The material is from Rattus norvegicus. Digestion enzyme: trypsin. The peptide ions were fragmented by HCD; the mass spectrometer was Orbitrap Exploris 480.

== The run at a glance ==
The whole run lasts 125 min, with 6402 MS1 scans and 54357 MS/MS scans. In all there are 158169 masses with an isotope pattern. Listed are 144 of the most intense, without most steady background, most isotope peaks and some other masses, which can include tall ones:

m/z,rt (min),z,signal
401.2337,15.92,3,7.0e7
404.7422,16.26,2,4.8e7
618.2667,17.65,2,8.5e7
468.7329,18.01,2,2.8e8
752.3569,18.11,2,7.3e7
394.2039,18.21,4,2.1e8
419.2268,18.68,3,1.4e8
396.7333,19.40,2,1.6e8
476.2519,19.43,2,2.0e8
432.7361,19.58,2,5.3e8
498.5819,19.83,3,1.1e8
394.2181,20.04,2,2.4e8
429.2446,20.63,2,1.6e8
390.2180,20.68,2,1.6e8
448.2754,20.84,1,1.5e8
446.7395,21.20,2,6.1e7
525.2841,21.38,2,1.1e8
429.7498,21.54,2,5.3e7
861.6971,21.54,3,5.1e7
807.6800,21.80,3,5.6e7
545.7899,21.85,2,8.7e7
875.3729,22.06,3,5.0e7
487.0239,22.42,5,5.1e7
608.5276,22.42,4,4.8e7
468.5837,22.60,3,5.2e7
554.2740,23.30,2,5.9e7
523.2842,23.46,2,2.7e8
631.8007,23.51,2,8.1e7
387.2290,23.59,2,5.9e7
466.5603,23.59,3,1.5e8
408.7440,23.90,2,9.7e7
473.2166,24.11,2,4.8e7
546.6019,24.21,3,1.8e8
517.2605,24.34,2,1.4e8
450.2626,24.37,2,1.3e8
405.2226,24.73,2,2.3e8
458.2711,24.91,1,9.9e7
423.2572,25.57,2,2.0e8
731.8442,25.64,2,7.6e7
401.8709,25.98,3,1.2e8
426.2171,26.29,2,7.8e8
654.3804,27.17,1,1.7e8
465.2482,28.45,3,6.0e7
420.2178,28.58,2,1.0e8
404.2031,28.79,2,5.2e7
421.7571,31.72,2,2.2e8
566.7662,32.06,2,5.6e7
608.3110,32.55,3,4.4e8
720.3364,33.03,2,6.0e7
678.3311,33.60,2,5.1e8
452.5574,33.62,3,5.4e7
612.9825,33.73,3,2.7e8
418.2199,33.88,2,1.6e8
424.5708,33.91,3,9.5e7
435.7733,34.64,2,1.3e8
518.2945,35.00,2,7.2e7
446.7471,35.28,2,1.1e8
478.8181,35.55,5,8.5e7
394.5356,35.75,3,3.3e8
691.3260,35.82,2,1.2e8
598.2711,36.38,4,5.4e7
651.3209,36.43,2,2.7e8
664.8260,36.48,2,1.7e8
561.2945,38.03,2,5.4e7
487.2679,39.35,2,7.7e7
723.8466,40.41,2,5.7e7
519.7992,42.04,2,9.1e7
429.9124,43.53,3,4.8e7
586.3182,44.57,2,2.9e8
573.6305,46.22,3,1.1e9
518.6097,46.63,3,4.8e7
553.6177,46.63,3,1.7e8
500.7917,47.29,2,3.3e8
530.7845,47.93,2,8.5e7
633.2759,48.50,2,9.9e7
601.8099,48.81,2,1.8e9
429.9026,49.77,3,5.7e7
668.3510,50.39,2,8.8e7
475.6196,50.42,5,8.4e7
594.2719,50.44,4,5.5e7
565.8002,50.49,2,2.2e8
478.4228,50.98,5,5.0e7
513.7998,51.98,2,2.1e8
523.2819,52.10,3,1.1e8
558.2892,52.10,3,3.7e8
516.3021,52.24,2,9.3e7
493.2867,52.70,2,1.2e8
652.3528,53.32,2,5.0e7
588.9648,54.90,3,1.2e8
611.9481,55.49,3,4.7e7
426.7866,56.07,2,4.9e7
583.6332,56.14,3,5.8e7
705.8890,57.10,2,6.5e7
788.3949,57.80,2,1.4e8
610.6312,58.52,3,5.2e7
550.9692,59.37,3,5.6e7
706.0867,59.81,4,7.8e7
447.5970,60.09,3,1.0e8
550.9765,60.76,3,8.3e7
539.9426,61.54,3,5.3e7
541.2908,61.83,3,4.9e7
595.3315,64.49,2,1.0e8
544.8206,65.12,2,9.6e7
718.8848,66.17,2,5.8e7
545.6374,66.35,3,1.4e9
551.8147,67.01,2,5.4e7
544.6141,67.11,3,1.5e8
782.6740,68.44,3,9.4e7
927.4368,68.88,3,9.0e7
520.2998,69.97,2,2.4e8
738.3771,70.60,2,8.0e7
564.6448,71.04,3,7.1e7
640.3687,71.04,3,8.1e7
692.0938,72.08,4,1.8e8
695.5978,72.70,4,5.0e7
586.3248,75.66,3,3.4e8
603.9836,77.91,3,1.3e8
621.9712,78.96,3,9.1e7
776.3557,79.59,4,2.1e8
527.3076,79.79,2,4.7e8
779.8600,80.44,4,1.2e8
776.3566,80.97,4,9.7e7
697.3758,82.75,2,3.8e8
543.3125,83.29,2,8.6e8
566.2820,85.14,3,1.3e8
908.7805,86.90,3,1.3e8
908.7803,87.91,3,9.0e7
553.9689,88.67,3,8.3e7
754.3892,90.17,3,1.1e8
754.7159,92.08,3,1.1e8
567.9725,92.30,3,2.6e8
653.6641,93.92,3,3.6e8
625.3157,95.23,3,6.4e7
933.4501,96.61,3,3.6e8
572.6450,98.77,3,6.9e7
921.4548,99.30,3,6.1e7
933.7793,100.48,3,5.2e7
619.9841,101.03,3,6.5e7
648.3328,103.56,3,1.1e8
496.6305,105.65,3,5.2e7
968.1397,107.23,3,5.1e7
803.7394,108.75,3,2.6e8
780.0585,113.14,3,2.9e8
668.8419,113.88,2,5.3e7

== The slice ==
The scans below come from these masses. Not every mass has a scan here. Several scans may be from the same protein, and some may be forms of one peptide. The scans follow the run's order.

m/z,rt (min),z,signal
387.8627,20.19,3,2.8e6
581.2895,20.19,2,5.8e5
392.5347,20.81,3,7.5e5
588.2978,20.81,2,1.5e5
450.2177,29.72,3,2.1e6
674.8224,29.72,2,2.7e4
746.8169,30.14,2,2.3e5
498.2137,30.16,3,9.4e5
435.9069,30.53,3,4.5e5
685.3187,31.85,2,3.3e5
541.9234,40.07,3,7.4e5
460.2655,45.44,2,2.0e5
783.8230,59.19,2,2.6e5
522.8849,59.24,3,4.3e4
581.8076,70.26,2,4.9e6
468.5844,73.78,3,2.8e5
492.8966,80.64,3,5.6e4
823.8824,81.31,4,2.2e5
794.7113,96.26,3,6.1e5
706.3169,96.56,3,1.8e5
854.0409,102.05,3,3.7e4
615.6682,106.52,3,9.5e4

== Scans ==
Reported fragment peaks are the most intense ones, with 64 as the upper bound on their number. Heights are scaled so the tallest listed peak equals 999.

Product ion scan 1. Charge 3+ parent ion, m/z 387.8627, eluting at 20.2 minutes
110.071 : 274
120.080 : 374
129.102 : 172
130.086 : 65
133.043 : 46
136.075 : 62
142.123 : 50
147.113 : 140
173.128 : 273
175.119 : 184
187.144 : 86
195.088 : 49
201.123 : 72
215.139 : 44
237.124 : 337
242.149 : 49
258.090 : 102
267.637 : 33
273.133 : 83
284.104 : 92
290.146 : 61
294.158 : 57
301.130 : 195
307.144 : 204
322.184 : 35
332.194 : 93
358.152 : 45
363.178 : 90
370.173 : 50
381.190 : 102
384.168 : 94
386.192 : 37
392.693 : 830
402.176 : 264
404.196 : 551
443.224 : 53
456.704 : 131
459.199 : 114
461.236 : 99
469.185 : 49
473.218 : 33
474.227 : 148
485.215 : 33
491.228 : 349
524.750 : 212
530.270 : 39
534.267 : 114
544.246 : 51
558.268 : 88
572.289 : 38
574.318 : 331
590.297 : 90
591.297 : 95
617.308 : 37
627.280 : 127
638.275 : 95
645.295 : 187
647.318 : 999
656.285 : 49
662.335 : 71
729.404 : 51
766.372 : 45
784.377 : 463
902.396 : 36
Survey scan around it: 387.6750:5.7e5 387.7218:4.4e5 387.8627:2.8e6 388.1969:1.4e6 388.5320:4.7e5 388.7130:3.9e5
Assignments: 147.11 y1; 307.14 y2; 404.20 y3; 491.23 y4; 590.30 y5; 647.32 y6; 784.38 y7; 392.69 y7++; 474.23 y8++; 524.75 y9++; 215.14 b2; 572.29 b5; 129.10 y1-H2O; 130.09 y1-NH3; 473.22 y4-H2O; 766.37 y7-H2O; 187.14 a2; 195.09 internal HG; 258.09 internal PC(+57.02); 273.13 internal YH-CO; 294.16 internal HGV; 301.13 internal YH; 358.15 internal YHG; 381.19 internal HGVS; 384.17 internal TYH-H2O; 402.18 internal TYH; 459.20 internal TYHG; 110.07 imm. H; 133.04 imm. C(cam); 136.08 imm. Y
Peptide: LTYHGVSPC(+57.02)K
P(correct): 99%
Other possibilities: none

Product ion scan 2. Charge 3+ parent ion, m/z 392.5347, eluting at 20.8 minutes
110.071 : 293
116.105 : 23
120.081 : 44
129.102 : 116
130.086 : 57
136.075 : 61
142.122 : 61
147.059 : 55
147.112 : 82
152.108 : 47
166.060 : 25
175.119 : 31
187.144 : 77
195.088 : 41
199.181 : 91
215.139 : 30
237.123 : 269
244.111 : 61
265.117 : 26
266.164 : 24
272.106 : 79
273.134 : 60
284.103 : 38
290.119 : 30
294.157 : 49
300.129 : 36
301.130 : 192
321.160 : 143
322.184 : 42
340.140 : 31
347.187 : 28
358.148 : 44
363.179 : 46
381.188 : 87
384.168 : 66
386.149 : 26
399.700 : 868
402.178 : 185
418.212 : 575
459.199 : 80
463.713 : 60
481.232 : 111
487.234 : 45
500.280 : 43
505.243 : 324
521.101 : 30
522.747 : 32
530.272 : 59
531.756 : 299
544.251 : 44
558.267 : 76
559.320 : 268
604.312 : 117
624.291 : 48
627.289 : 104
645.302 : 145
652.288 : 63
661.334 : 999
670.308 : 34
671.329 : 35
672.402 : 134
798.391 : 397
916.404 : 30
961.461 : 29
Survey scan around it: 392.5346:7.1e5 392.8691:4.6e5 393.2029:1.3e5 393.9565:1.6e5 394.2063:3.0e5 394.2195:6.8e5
Relative to scan 1, the neutral mass is about 14.02 Da heavier. Recurring here: scan 1's b2 and y1. Shifted by that mass: scan 1's y2 to 321.16, y3 to 418.21, y4 to 505.24, y5 to 604.31, y6 to 661.33.
Assignments: 147.11 y1; 321.16 y2; 418.21 y3; 505.24 y4; 604.31 y5; 661.33 y6; 798.39 y7; 399.70 y7++; 961.46 y8; 481.23 y8++; 531.76 y9++; 215.14 b2; 129.10 y1-H2O; 130.09 y1-NH3; 487.23 y4-H2O; 522.75 y9-H2O++; 187.14 a2; 195.09 internal HG; 237.12 internal TY-CO; 244.11 internal PC(+71.04)-CO; 265.12 internal TY; 272.11 internal PC(+71.04); 273.13 internal YH-CO; 294.16 internal HGV; 301.13 internal YH; 358.15 internal YHG; 381.19 internal HGVS; 384.17 internal TYH-H2O; 402.18 internal TYH; 459.20 internal TYHG; 110.07 imm. H; 136.08 imm. Y
Peptide: LTYHGVSPC(+71.04)K
P(correct): 90%
Other possibilities: none

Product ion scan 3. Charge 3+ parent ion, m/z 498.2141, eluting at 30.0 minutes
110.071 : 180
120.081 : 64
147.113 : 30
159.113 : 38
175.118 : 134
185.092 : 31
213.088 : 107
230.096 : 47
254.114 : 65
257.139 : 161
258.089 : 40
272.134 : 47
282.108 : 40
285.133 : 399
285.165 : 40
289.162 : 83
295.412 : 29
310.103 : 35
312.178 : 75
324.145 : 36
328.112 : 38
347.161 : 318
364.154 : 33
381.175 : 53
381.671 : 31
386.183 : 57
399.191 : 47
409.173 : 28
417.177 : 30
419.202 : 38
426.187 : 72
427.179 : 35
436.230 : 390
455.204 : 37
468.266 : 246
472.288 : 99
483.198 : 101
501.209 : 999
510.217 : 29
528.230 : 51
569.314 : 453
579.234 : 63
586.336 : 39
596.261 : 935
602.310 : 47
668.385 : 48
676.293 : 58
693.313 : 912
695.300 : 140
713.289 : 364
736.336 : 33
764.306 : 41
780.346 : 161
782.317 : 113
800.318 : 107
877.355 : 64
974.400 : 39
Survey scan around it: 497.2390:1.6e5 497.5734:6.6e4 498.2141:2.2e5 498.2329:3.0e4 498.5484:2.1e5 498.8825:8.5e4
Assignments: 175.12 y1; 289.16 y2; 436.23 y3; 596.26 y4; 693.31 y5; 347.16 y5++; 780.35 y6; 285.13 b2; 386.18 b3; 501.21 b4; 713.29 b6; 800.32 b7; 272.13 y2-NH3; 419.20 y3-NH3; 579.23 y4-NH3; 676.29 y5-NH3; 381.67 y6-H2O++; 877.36 y7-H2O; 483.20 b4-H2O; 782.32 b7-H2O; 257.14 a2; 185.09 internal SP; 213.09 internal DP; 230.10 internal PC(+57.02)-CO; 258.09 internal PC(+57.02); 328.11 internal DPD; 110.07 imm. H; 120.08 imm. F
Peptide: HFTDPDSPC(+57.02)FNR
P(correct): 99%
Other possibilities: none

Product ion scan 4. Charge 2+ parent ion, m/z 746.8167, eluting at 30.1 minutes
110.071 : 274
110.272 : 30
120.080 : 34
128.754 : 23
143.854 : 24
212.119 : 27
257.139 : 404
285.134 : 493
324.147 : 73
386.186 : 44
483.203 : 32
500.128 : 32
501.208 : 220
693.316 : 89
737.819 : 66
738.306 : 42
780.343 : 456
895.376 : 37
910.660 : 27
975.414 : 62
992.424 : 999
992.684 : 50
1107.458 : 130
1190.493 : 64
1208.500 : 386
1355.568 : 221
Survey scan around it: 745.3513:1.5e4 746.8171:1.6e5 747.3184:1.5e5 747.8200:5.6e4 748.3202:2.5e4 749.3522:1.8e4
The same neutral mass as scan 3, in a different charge state and at about the same time. Shared peaks include that scan's b2, b3, b4, y5 and y6.
Assignments: 693.32 y5; 780.34 y6; 895.38 y7; 992.42 y8; 1107.46 y9; 1208.50 y10; 1355.57 y11; 285.13 b2; 386.19 b3; 501.21 b4; 975.41 y8-NH3; 1190.49 y10-H2O; 483.20 b4-H2O; 257.14 a2; 737.82 prec-H2O++; 738.31 prec-NH3++; 110.07 imm. H; 120.08 imm. F
Peptide: HFTDPDSPC(+57.02)FNR
P(correct): 99%
Other possibilities: none

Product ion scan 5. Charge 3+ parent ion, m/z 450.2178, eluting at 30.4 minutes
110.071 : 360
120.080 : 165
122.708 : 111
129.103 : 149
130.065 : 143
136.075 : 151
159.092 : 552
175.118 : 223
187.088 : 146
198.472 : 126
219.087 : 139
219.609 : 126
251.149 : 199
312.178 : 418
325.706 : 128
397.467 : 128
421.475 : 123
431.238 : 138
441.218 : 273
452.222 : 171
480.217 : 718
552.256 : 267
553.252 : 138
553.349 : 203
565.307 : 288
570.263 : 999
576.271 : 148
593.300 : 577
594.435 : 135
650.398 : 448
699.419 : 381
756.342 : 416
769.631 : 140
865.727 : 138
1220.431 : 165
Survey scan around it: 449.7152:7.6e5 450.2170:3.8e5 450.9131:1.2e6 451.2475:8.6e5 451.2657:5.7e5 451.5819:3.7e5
Assignments: 175.12 y1; 312.18 y2; 441.22 y3; 570.26 y4; 756.34 y5; 251.15 b2; 480.22 b4; 593.30 b5; 552.26 y4-H2O; 576.27 b5-NH3; 452.22 a4; 565.31 a5; 110.07 imm. H; 159.09 imm. W
Peptide: HLDNLWEEHR
P(correct): 99%
Other possibilities: none

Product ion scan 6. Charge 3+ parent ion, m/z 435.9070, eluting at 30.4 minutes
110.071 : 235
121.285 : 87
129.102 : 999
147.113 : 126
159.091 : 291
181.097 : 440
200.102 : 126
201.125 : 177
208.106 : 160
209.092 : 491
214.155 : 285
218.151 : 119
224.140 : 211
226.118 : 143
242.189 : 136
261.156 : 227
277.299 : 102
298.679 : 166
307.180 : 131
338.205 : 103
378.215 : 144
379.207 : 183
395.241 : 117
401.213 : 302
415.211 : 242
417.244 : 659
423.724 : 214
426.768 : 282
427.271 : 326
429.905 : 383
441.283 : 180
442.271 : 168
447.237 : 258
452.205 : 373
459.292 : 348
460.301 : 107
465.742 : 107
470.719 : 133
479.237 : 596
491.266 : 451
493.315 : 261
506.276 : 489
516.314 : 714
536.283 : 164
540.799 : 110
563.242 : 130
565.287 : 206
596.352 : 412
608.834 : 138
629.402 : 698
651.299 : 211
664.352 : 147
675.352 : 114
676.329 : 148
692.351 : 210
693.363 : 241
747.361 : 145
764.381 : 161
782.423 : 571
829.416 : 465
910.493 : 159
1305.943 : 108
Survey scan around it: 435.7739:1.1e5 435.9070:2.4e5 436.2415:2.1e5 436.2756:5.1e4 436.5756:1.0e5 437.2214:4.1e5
Assignments: 218.15 y2; 459.29 y4; 596.35 y5; 298.68 y5++; 782.42 y6; 910.49 y7; 491.27 y8++; 540.80 y9++; 226.12 b2; 608.83 b10++; 201.13 y2-NH3; 441.28 y4-H2O; 442.27 y4-NH3; 447.24 y7-NH3++; 208.11 b2-H2O; 209.09 b2-NH3; 307.18 b3-H2O; 378.22 b4-H2O; 506.28 b5-H2O; 692.35 b6-H2O; 829.42 b7-H2O; 415.21 b7-H2O++; 479.24 b8-H2O++; 429.91 prec-H2O+++; 200.10 internal AQ; 242.19 internal LK; 379.21 internal HQL; 452.21 internal QWH; 565.29 internal WHQL; 110.07 imm. H; 159.09 imm. W
Peptide: QPVAQWHQLKA
P(correct): 99%
Other possibilities: none

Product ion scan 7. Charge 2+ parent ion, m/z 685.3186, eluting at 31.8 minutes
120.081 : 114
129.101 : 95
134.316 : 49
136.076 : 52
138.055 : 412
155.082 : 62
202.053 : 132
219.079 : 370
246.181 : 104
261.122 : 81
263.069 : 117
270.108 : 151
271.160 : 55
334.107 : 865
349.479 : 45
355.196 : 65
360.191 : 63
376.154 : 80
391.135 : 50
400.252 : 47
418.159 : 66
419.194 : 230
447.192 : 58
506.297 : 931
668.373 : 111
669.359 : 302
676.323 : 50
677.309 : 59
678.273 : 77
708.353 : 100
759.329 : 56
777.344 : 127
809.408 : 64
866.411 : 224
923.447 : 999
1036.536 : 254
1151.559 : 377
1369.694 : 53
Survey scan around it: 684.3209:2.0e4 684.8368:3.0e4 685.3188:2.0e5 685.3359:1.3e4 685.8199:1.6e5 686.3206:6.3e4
Assignments: 246.18 y2; 506.30 y4; 708.35 y6; 809.41 y7; 866.41 y8; 923.45 y9; 1036.54 y10; 1151.56 y11; 219.08 b2; 334.11 b3; 447.19 b4; 129.10 y1-H2O; 155.08 b2-CH4SO; 270.11 b3-CH4SO; 419.19 a4; 676.32 prec-H2O++; 261.12 internal PY; 263.07 internal M(+15.99)D; 360.19 internal PYV; 376.15 internal M(+15.99)DI; 136.08 imm. Y
Peptide: AM(+15.99)DIGGTSDPYVK
P(correct): 99%
Other possibilities: none

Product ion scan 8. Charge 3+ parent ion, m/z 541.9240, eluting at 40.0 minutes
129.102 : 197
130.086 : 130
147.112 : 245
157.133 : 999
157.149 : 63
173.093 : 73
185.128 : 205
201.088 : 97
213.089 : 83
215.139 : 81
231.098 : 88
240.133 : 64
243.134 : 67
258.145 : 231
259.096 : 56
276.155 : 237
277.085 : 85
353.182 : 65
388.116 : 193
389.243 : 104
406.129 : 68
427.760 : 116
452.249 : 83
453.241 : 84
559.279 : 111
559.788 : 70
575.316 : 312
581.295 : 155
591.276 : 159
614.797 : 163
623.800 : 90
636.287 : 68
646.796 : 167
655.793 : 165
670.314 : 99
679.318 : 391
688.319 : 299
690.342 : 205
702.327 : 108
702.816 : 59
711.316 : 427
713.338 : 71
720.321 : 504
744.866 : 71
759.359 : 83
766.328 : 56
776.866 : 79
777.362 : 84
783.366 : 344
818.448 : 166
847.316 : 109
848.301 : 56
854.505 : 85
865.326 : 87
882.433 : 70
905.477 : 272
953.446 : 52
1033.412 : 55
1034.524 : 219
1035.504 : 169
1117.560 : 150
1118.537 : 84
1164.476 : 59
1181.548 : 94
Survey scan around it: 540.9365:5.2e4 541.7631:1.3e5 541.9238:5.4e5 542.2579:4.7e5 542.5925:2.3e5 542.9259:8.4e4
Assignments: 147.11 y1; 276.16 y2; 389.24 y3; 575.32 y4; 690.34 y5; 818.45 y6; 905.48 y7; 453.24 y7++; 1034.52 y8; 1181.55 y9; 591.28 y9++; 655.79 y10++; 720.32 y11++; 776.87 y12++; 185.13 b2; 129.10 y1-H2O; 130.09 y1-NH3; 258.15 y2-H2O; 559.28 y9-CH4SO++; 623.80 y10-CH4SO++; 646.80 y10-H2O++; 688.32 y11-CH4SO++; 711.32 y11-H2O++; 744.87 y12-CH4SO++; 157.13 a2; 215.14 internal LE-CO; 243.13 internal LE; 277.09 internal EM(+15.99); 388.12 internal EEM(+15.99)-H2O; 406.13 internal EEM(+15.99); 777.36 y12++ isotope
Peptide: ALEEM(+15.99)ESKDWLEK
P(correct): 99%
Other possibilities: none
Another precursor seems to contribute: EAVAMESFAK, charge 2, m/z 541.76; its peaks: 201.09 b2; 452.25 y4; 581.30 y5; 783.37 y7; 882.43 y8

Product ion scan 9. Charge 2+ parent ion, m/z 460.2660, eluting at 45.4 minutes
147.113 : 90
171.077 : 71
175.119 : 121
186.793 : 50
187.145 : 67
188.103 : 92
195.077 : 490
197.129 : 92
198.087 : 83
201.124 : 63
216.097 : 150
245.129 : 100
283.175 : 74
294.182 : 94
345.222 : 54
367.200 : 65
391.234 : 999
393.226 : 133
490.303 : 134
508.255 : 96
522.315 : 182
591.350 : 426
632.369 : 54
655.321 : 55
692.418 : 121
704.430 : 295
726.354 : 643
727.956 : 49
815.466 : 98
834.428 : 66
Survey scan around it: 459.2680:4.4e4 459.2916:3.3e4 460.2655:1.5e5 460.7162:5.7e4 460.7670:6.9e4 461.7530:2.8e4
Assignments: 147.11 y1; 294.18 y2; 391.23 y3; 490.30 y4; 591.35 y5; 704.43 y6; 216.10 b2; 198.09 b2-H2O; 188.10 a2; 197.13 internal VP; 201.12 internal TV; 245.13 internal PF
Peptide: NTITVPFK
P(correct): 99%
Other possibilities: none

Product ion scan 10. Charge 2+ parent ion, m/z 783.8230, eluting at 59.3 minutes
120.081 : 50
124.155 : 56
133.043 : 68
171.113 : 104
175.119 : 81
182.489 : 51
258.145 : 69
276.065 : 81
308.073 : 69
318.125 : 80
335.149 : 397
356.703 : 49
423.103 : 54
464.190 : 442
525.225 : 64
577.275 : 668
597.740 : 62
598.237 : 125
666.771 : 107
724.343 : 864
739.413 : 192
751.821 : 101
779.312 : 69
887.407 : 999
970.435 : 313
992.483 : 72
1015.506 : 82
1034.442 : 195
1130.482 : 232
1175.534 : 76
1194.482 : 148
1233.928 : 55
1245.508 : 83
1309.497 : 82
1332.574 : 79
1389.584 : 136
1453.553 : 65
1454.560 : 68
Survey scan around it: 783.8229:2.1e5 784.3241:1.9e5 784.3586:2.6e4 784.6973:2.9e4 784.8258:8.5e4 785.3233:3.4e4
Assignments: 175.12 y1; 335.15 y2; 464.19 y3; 577.28 y4; 724.34 y5; 887.41 y6; 1034.44 y7; 1194.48 y8; 597.74 y8++; 1309.50 y9; 1453.55 y11; 171.11 b2; 258.15 b3; 318.13 y2-NH3; 1245.51 y9-CH4SO; 751.82 prec-CH4SO++; 276.07 internal DC(+57.02); 308.07 internal C(+57.02)M(+15.99); 423.10 internal DC(+57.02)M(+15.99); 120.08 imm. F; 133.04 imm. C(cam); 1454.56 y11 isotope
Peptide: LGSDC(+57.02)M(+15.99)YFLEC(+57.02)R
P(correct): 99%
Other possibilities: none

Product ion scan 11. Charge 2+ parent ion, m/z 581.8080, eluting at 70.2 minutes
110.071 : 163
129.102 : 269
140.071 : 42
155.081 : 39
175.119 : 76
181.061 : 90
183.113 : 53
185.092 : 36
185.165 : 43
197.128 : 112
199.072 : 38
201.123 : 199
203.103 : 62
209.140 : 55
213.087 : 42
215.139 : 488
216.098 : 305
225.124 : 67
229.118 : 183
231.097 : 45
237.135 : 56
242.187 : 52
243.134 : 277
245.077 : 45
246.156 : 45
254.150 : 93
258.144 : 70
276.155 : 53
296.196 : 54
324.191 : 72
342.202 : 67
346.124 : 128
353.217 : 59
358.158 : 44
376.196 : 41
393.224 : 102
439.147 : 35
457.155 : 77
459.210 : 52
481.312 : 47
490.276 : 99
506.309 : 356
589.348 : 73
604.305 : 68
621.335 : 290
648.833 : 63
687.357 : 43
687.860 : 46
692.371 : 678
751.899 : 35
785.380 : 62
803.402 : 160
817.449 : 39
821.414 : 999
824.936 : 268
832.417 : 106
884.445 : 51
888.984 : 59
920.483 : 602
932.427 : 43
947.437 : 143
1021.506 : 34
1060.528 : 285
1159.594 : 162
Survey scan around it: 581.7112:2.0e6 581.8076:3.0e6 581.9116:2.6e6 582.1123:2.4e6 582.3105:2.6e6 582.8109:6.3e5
Assignments: 175.12 y1; 246.16 y2; 393.22 y3; 506.31 y4; 621.34 y5; 692.37 y6; 821.41 y7; 920.48 y8; 243.13 b2; 342.20 b3; 376.20 y3-NH3; 604.31 y5-NH3; 803.40 y7-H2O; 225.12 b2-H2O; 324.19 b3-H2O; 215.14 a2; 201.12 internal VE-CO; 229.12 internal VE
Peptide: ELVEADLFAR
P(correct): 99%
Other possibilities: none
Another precursor seems to contribute: SQVETEDLILKPGVVHVIDIDRGDEK, charge 5, m/z 581.71; its peaks: 216.10 b2; 276.16 y2; 832.42 y7; 947.44 y8; 1060.53 y9; 1159.59 y10

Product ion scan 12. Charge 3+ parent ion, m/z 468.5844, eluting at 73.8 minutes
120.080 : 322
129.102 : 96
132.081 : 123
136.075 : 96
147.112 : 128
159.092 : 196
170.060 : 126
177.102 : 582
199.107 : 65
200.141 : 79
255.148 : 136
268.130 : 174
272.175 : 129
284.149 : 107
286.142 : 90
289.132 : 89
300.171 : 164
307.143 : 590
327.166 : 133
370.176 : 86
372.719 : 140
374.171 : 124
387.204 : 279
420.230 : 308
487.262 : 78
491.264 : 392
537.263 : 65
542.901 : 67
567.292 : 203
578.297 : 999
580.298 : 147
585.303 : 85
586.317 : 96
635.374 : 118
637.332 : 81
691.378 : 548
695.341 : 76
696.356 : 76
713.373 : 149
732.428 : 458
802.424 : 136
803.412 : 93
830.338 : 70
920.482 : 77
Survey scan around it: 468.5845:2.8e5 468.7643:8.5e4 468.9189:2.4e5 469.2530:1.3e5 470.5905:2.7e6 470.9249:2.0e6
Assignments: 147.11 y1; 307.14 y2; 420.23 y3; 491.26 y4; 578.30 y5; 691.38 y6; 920.48 y8; 300.17 b2; 387.20 b3; 585.30 b5; 713.37 b6; 129.10 y1-H2O; 289.13 y2-H2O; 802.42 y7-NH3; 567.29 b5-H2O; 695.34 b6-H2O; 272.18 a2; 199.11 internal PT; 327.17 internal PTQ; 159.09 imm. W
Peptide: WLSPTQLSALC(+57.02)K
P(correct): 99%
Other possibilities: none

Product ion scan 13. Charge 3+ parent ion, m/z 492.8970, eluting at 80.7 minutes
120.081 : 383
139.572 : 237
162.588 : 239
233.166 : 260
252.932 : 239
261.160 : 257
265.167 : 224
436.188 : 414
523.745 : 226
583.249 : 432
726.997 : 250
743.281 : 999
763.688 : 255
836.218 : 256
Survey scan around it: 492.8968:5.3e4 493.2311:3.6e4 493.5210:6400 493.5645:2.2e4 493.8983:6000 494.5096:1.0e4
Assignments: 436.19 y3; 583.25 y4; 743.28 y5; 261.16 b2; 233.17 a2; 120.08 imm. F
Peptide: LFLC(+57.02)SIC(+57.02)FC(+57.02)EK
P(correct): 90%
Other possibilities: none

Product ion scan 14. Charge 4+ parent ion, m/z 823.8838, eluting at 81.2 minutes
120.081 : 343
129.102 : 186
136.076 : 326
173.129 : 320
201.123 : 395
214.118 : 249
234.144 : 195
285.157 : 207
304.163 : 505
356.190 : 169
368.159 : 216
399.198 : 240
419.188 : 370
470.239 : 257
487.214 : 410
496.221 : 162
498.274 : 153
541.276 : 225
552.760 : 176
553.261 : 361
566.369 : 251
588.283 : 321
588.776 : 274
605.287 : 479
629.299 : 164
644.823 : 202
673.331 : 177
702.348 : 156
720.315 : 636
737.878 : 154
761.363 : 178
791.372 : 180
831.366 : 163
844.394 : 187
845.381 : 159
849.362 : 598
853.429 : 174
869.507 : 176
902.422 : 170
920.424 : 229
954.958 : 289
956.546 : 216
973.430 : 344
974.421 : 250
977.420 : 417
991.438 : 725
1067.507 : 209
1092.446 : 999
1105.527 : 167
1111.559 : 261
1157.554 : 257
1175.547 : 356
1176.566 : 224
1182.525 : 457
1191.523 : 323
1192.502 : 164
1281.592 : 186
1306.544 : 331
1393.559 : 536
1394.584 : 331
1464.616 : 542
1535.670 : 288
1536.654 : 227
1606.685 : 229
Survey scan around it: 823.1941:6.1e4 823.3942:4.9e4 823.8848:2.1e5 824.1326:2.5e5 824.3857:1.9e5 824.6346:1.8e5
Assignments: 304.16 y2; 419.19 y3; 605.29 y5; 720.32 y6; 849.36 y7; 977.42 y8; 1092.45 y9; 1191.52 y10; 1306.54 y11; 1393.56 y12; 1464.62 y13; 1535.67 y14; 1606.69 y15; 974.42 y20++; 991.44 b10; 1175.55 b12; 629.30 b7-H2O; 844.39 b9-H2O; 973.43 b10-H2O; 1157.55 b12-H2O; 214.12 internal AAA; 285.16 internal AAAA
Peptide: TTAQASSNTELALGGAAAAAAASDVDQEDSVDER
P(correct): 90%
Other possibilities: none

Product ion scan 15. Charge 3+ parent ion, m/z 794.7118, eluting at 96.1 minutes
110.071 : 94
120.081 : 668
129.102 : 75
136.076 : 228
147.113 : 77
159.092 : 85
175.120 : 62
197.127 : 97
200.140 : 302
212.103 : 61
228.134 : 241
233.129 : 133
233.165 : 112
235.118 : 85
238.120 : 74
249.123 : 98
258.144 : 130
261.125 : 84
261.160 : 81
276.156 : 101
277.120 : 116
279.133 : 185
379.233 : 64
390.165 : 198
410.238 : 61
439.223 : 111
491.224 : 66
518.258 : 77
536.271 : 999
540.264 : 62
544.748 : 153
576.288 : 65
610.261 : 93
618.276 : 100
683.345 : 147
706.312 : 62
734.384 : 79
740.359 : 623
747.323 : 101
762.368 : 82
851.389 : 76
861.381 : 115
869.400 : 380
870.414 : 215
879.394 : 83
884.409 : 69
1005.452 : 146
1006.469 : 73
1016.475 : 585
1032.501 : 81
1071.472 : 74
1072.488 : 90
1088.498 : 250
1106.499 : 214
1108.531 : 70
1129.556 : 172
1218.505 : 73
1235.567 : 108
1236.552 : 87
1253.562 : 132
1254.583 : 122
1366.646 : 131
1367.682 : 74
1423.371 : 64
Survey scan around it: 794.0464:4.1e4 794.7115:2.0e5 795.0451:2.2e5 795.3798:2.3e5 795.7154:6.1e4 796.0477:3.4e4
Assignments: 147.11 y1; 276.16 y2; 536.27 y4; 683.35 y5; 740.36 y6; 869.40 y7; 1016.48 y8; 1129.56 y9; 228.13 b2; 576.29 b5; 762.37 b6; 1005.45 b8; 1106.50 b9; 1253.56 b10; 1366.65 b11; 129.10 y1-H2O; 258.14 y2-H2O; 518.26 y4-H2O; 851.39 y7-H2O; 1088.50 b9-H2O; 544.75 b9-H2O++; 1235.57 b10-H2O; 1236.55 b10-NH3; 200.14 a2; 212.10 internal NP; 233.13 internal PY-CO; 233.17 internal FL-CO; 235.12 internal PH; 249.12 internal TF; 261.13 internal PY; 261.16 internal FL; 277.12 internal FE; 390.17 internal PYE; 110.07 imm. H; 120.08 imm. F; 136.08 imm. Y; 159.09 imm. W
Peptide: NLNPHWNETFLFEGFPYEK
P(correct): 99%
Other possibilities: none

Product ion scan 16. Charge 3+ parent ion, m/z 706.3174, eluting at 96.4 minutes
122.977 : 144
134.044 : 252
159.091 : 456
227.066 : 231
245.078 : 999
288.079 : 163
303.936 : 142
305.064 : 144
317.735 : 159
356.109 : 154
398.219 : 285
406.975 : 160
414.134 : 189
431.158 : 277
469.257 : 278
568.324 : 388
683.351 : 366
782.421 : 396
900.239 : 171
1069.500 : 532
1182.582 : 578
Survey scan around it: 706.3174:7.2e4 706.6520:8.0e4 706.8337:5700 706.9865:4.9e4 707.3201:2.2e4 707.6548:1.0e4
Assignments: 134.04 y1; 398.22 b3; 469.26 b4; 568.32 b5; 683.35 b6; 782.42 b7; 1069.50 b10; 1182.58 b11; 245.08 y2-H2O; 431.16 internal WED; 159.09 imm. W
Peptide: LFHAVDVN(+0.98)GDIWEDEIED
P(correct): 90%
Other possibilities: none

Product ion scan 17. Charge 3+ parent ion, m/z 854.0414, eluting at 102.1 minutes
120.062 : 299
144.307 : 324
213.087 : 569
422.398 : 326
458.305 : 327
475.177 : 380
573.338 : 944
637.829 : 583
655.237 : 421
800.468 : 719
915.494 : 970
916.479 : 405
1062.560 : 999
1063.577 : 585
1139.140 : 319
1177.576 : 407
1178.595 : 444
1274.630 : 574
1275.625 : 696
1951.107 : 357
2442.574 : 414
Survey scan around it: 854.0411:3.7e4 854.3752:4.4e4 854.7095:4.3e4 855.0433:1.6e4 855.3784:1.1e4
Assignments: 458.31 y4; 573.34 y5; 800.47 y7; 915.49 y8; 1062.56 y9; 1177.58 y10; 1274.63 y11; 637.83 y11++; 655.24 b6; 213.09 internal PD; 1275.63 y11 isotope
Peptide: DGGFDYSTVDDNPDFDNLDIVAR
P(correct): 90%
Other possibilities: none

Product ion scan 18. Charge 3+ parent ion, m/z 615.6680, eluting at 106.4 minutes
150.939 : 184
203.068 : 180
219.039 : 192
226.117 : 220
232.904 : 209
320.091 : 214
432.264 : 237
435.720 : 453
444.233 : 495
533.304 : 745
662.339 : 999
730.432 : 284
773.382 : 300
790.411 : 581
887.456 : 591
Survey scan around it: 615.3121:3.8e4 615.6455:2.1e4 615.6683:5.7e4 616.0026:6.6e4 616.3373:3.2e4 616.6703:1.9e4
Assignments: 432.26 y4; 533.30 y5; 662.34 y6; 790.41 y7; 887.46 y8; 444.23 y8++; 773.38 y7-NH3; 435.72 y8-NH3++; 226.12 internal PQ
Peptide: WPIFTLLSPQETGSIR
P(correct): 90%
Other possibilities: none

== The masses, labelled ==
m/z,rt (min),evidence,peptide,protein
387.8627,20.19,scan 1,LTYHGVSPC(+57.02)K,Rnf14
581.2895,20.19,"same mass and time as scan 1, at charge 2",LTYHGVSPC(+57.02)K,Rnf14
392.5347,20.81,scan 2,LTYHGVSPC(+71.04)K,Rnf14
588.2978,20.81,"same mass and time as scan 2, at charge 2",LTYHGVSPC(+71.04)K,Rnf14
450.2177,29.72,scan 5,HLDNLWEEHR,Rnf14
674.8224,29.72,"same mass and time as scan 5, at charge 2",HLDNLWEEHR,Rnf14
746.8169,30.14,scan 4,HFTDPDSPC(+57.02)FNR,Rnf14
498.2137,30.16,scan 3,HFTDPDSPC(+57.02)FNR,Rnf14
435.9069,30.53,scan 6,QPVAQWHQLKA,Syt7
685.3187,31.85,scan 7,AM(+15.99)DIGGTSDPYVK,Syt7
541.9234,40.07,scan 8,ALEEM(+15.99)ESKDWLEK,Rnf14
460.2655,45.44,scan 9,NTITVPFK,Purg
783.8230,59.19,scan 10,LGSDC(+57.02)M(+15.99)YFLEC(+57.02)R,Rnf14
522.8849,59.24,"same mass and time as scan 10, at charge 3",LGSDC(+57.02)M(+15.99)YFLEC(+57.02)R,Rnf14
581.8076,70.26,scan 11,ELVEADLFAR,Rnf14
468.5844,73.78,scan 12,WLSPTQLSALC(+57.02)K,Rnf14
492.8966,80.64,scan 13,LFLC(+57.02)SIC(+57.02)FC(+57.02)EK,Rnf14
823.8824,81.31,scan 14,TTAQASSNTELALGGAAAAAAASDVDQEDSVDER,Rnf14
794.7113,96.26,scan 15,NLNPHWNETFLFEGFPYEK,Syt7
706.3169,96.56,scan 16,LFHAVDVN(+0.98)GDIWEDEIED,Rnf14
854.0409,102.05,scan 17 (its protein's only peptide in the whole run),DGGFDYSTVDDNPDFDNLDIVAR,Ccdc97 (rests on one peptide)
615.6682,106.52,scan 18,WPIFTLLSPQETGSIR,Rcbtb1

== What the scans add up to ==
- Scans 1, 2, 3, 4, 5, 8, 10, 11, 12, 13, 14 and 16: 10 peptides of E3 ubiquitin-protein ligase RNF14 (Rnf14, A6J3G1). These scans cover residues 97-118, 158-191, 222-244, 286-295, 347-356, 392-404 and 450-479 of its 479 residues.
- Scans 6, 7 and 15: 3 peptides of Synaptotagmin-7 (Syt7, Q62747). These scans cover residues 195-213, 295-307 and 393-403 of its 403 residues.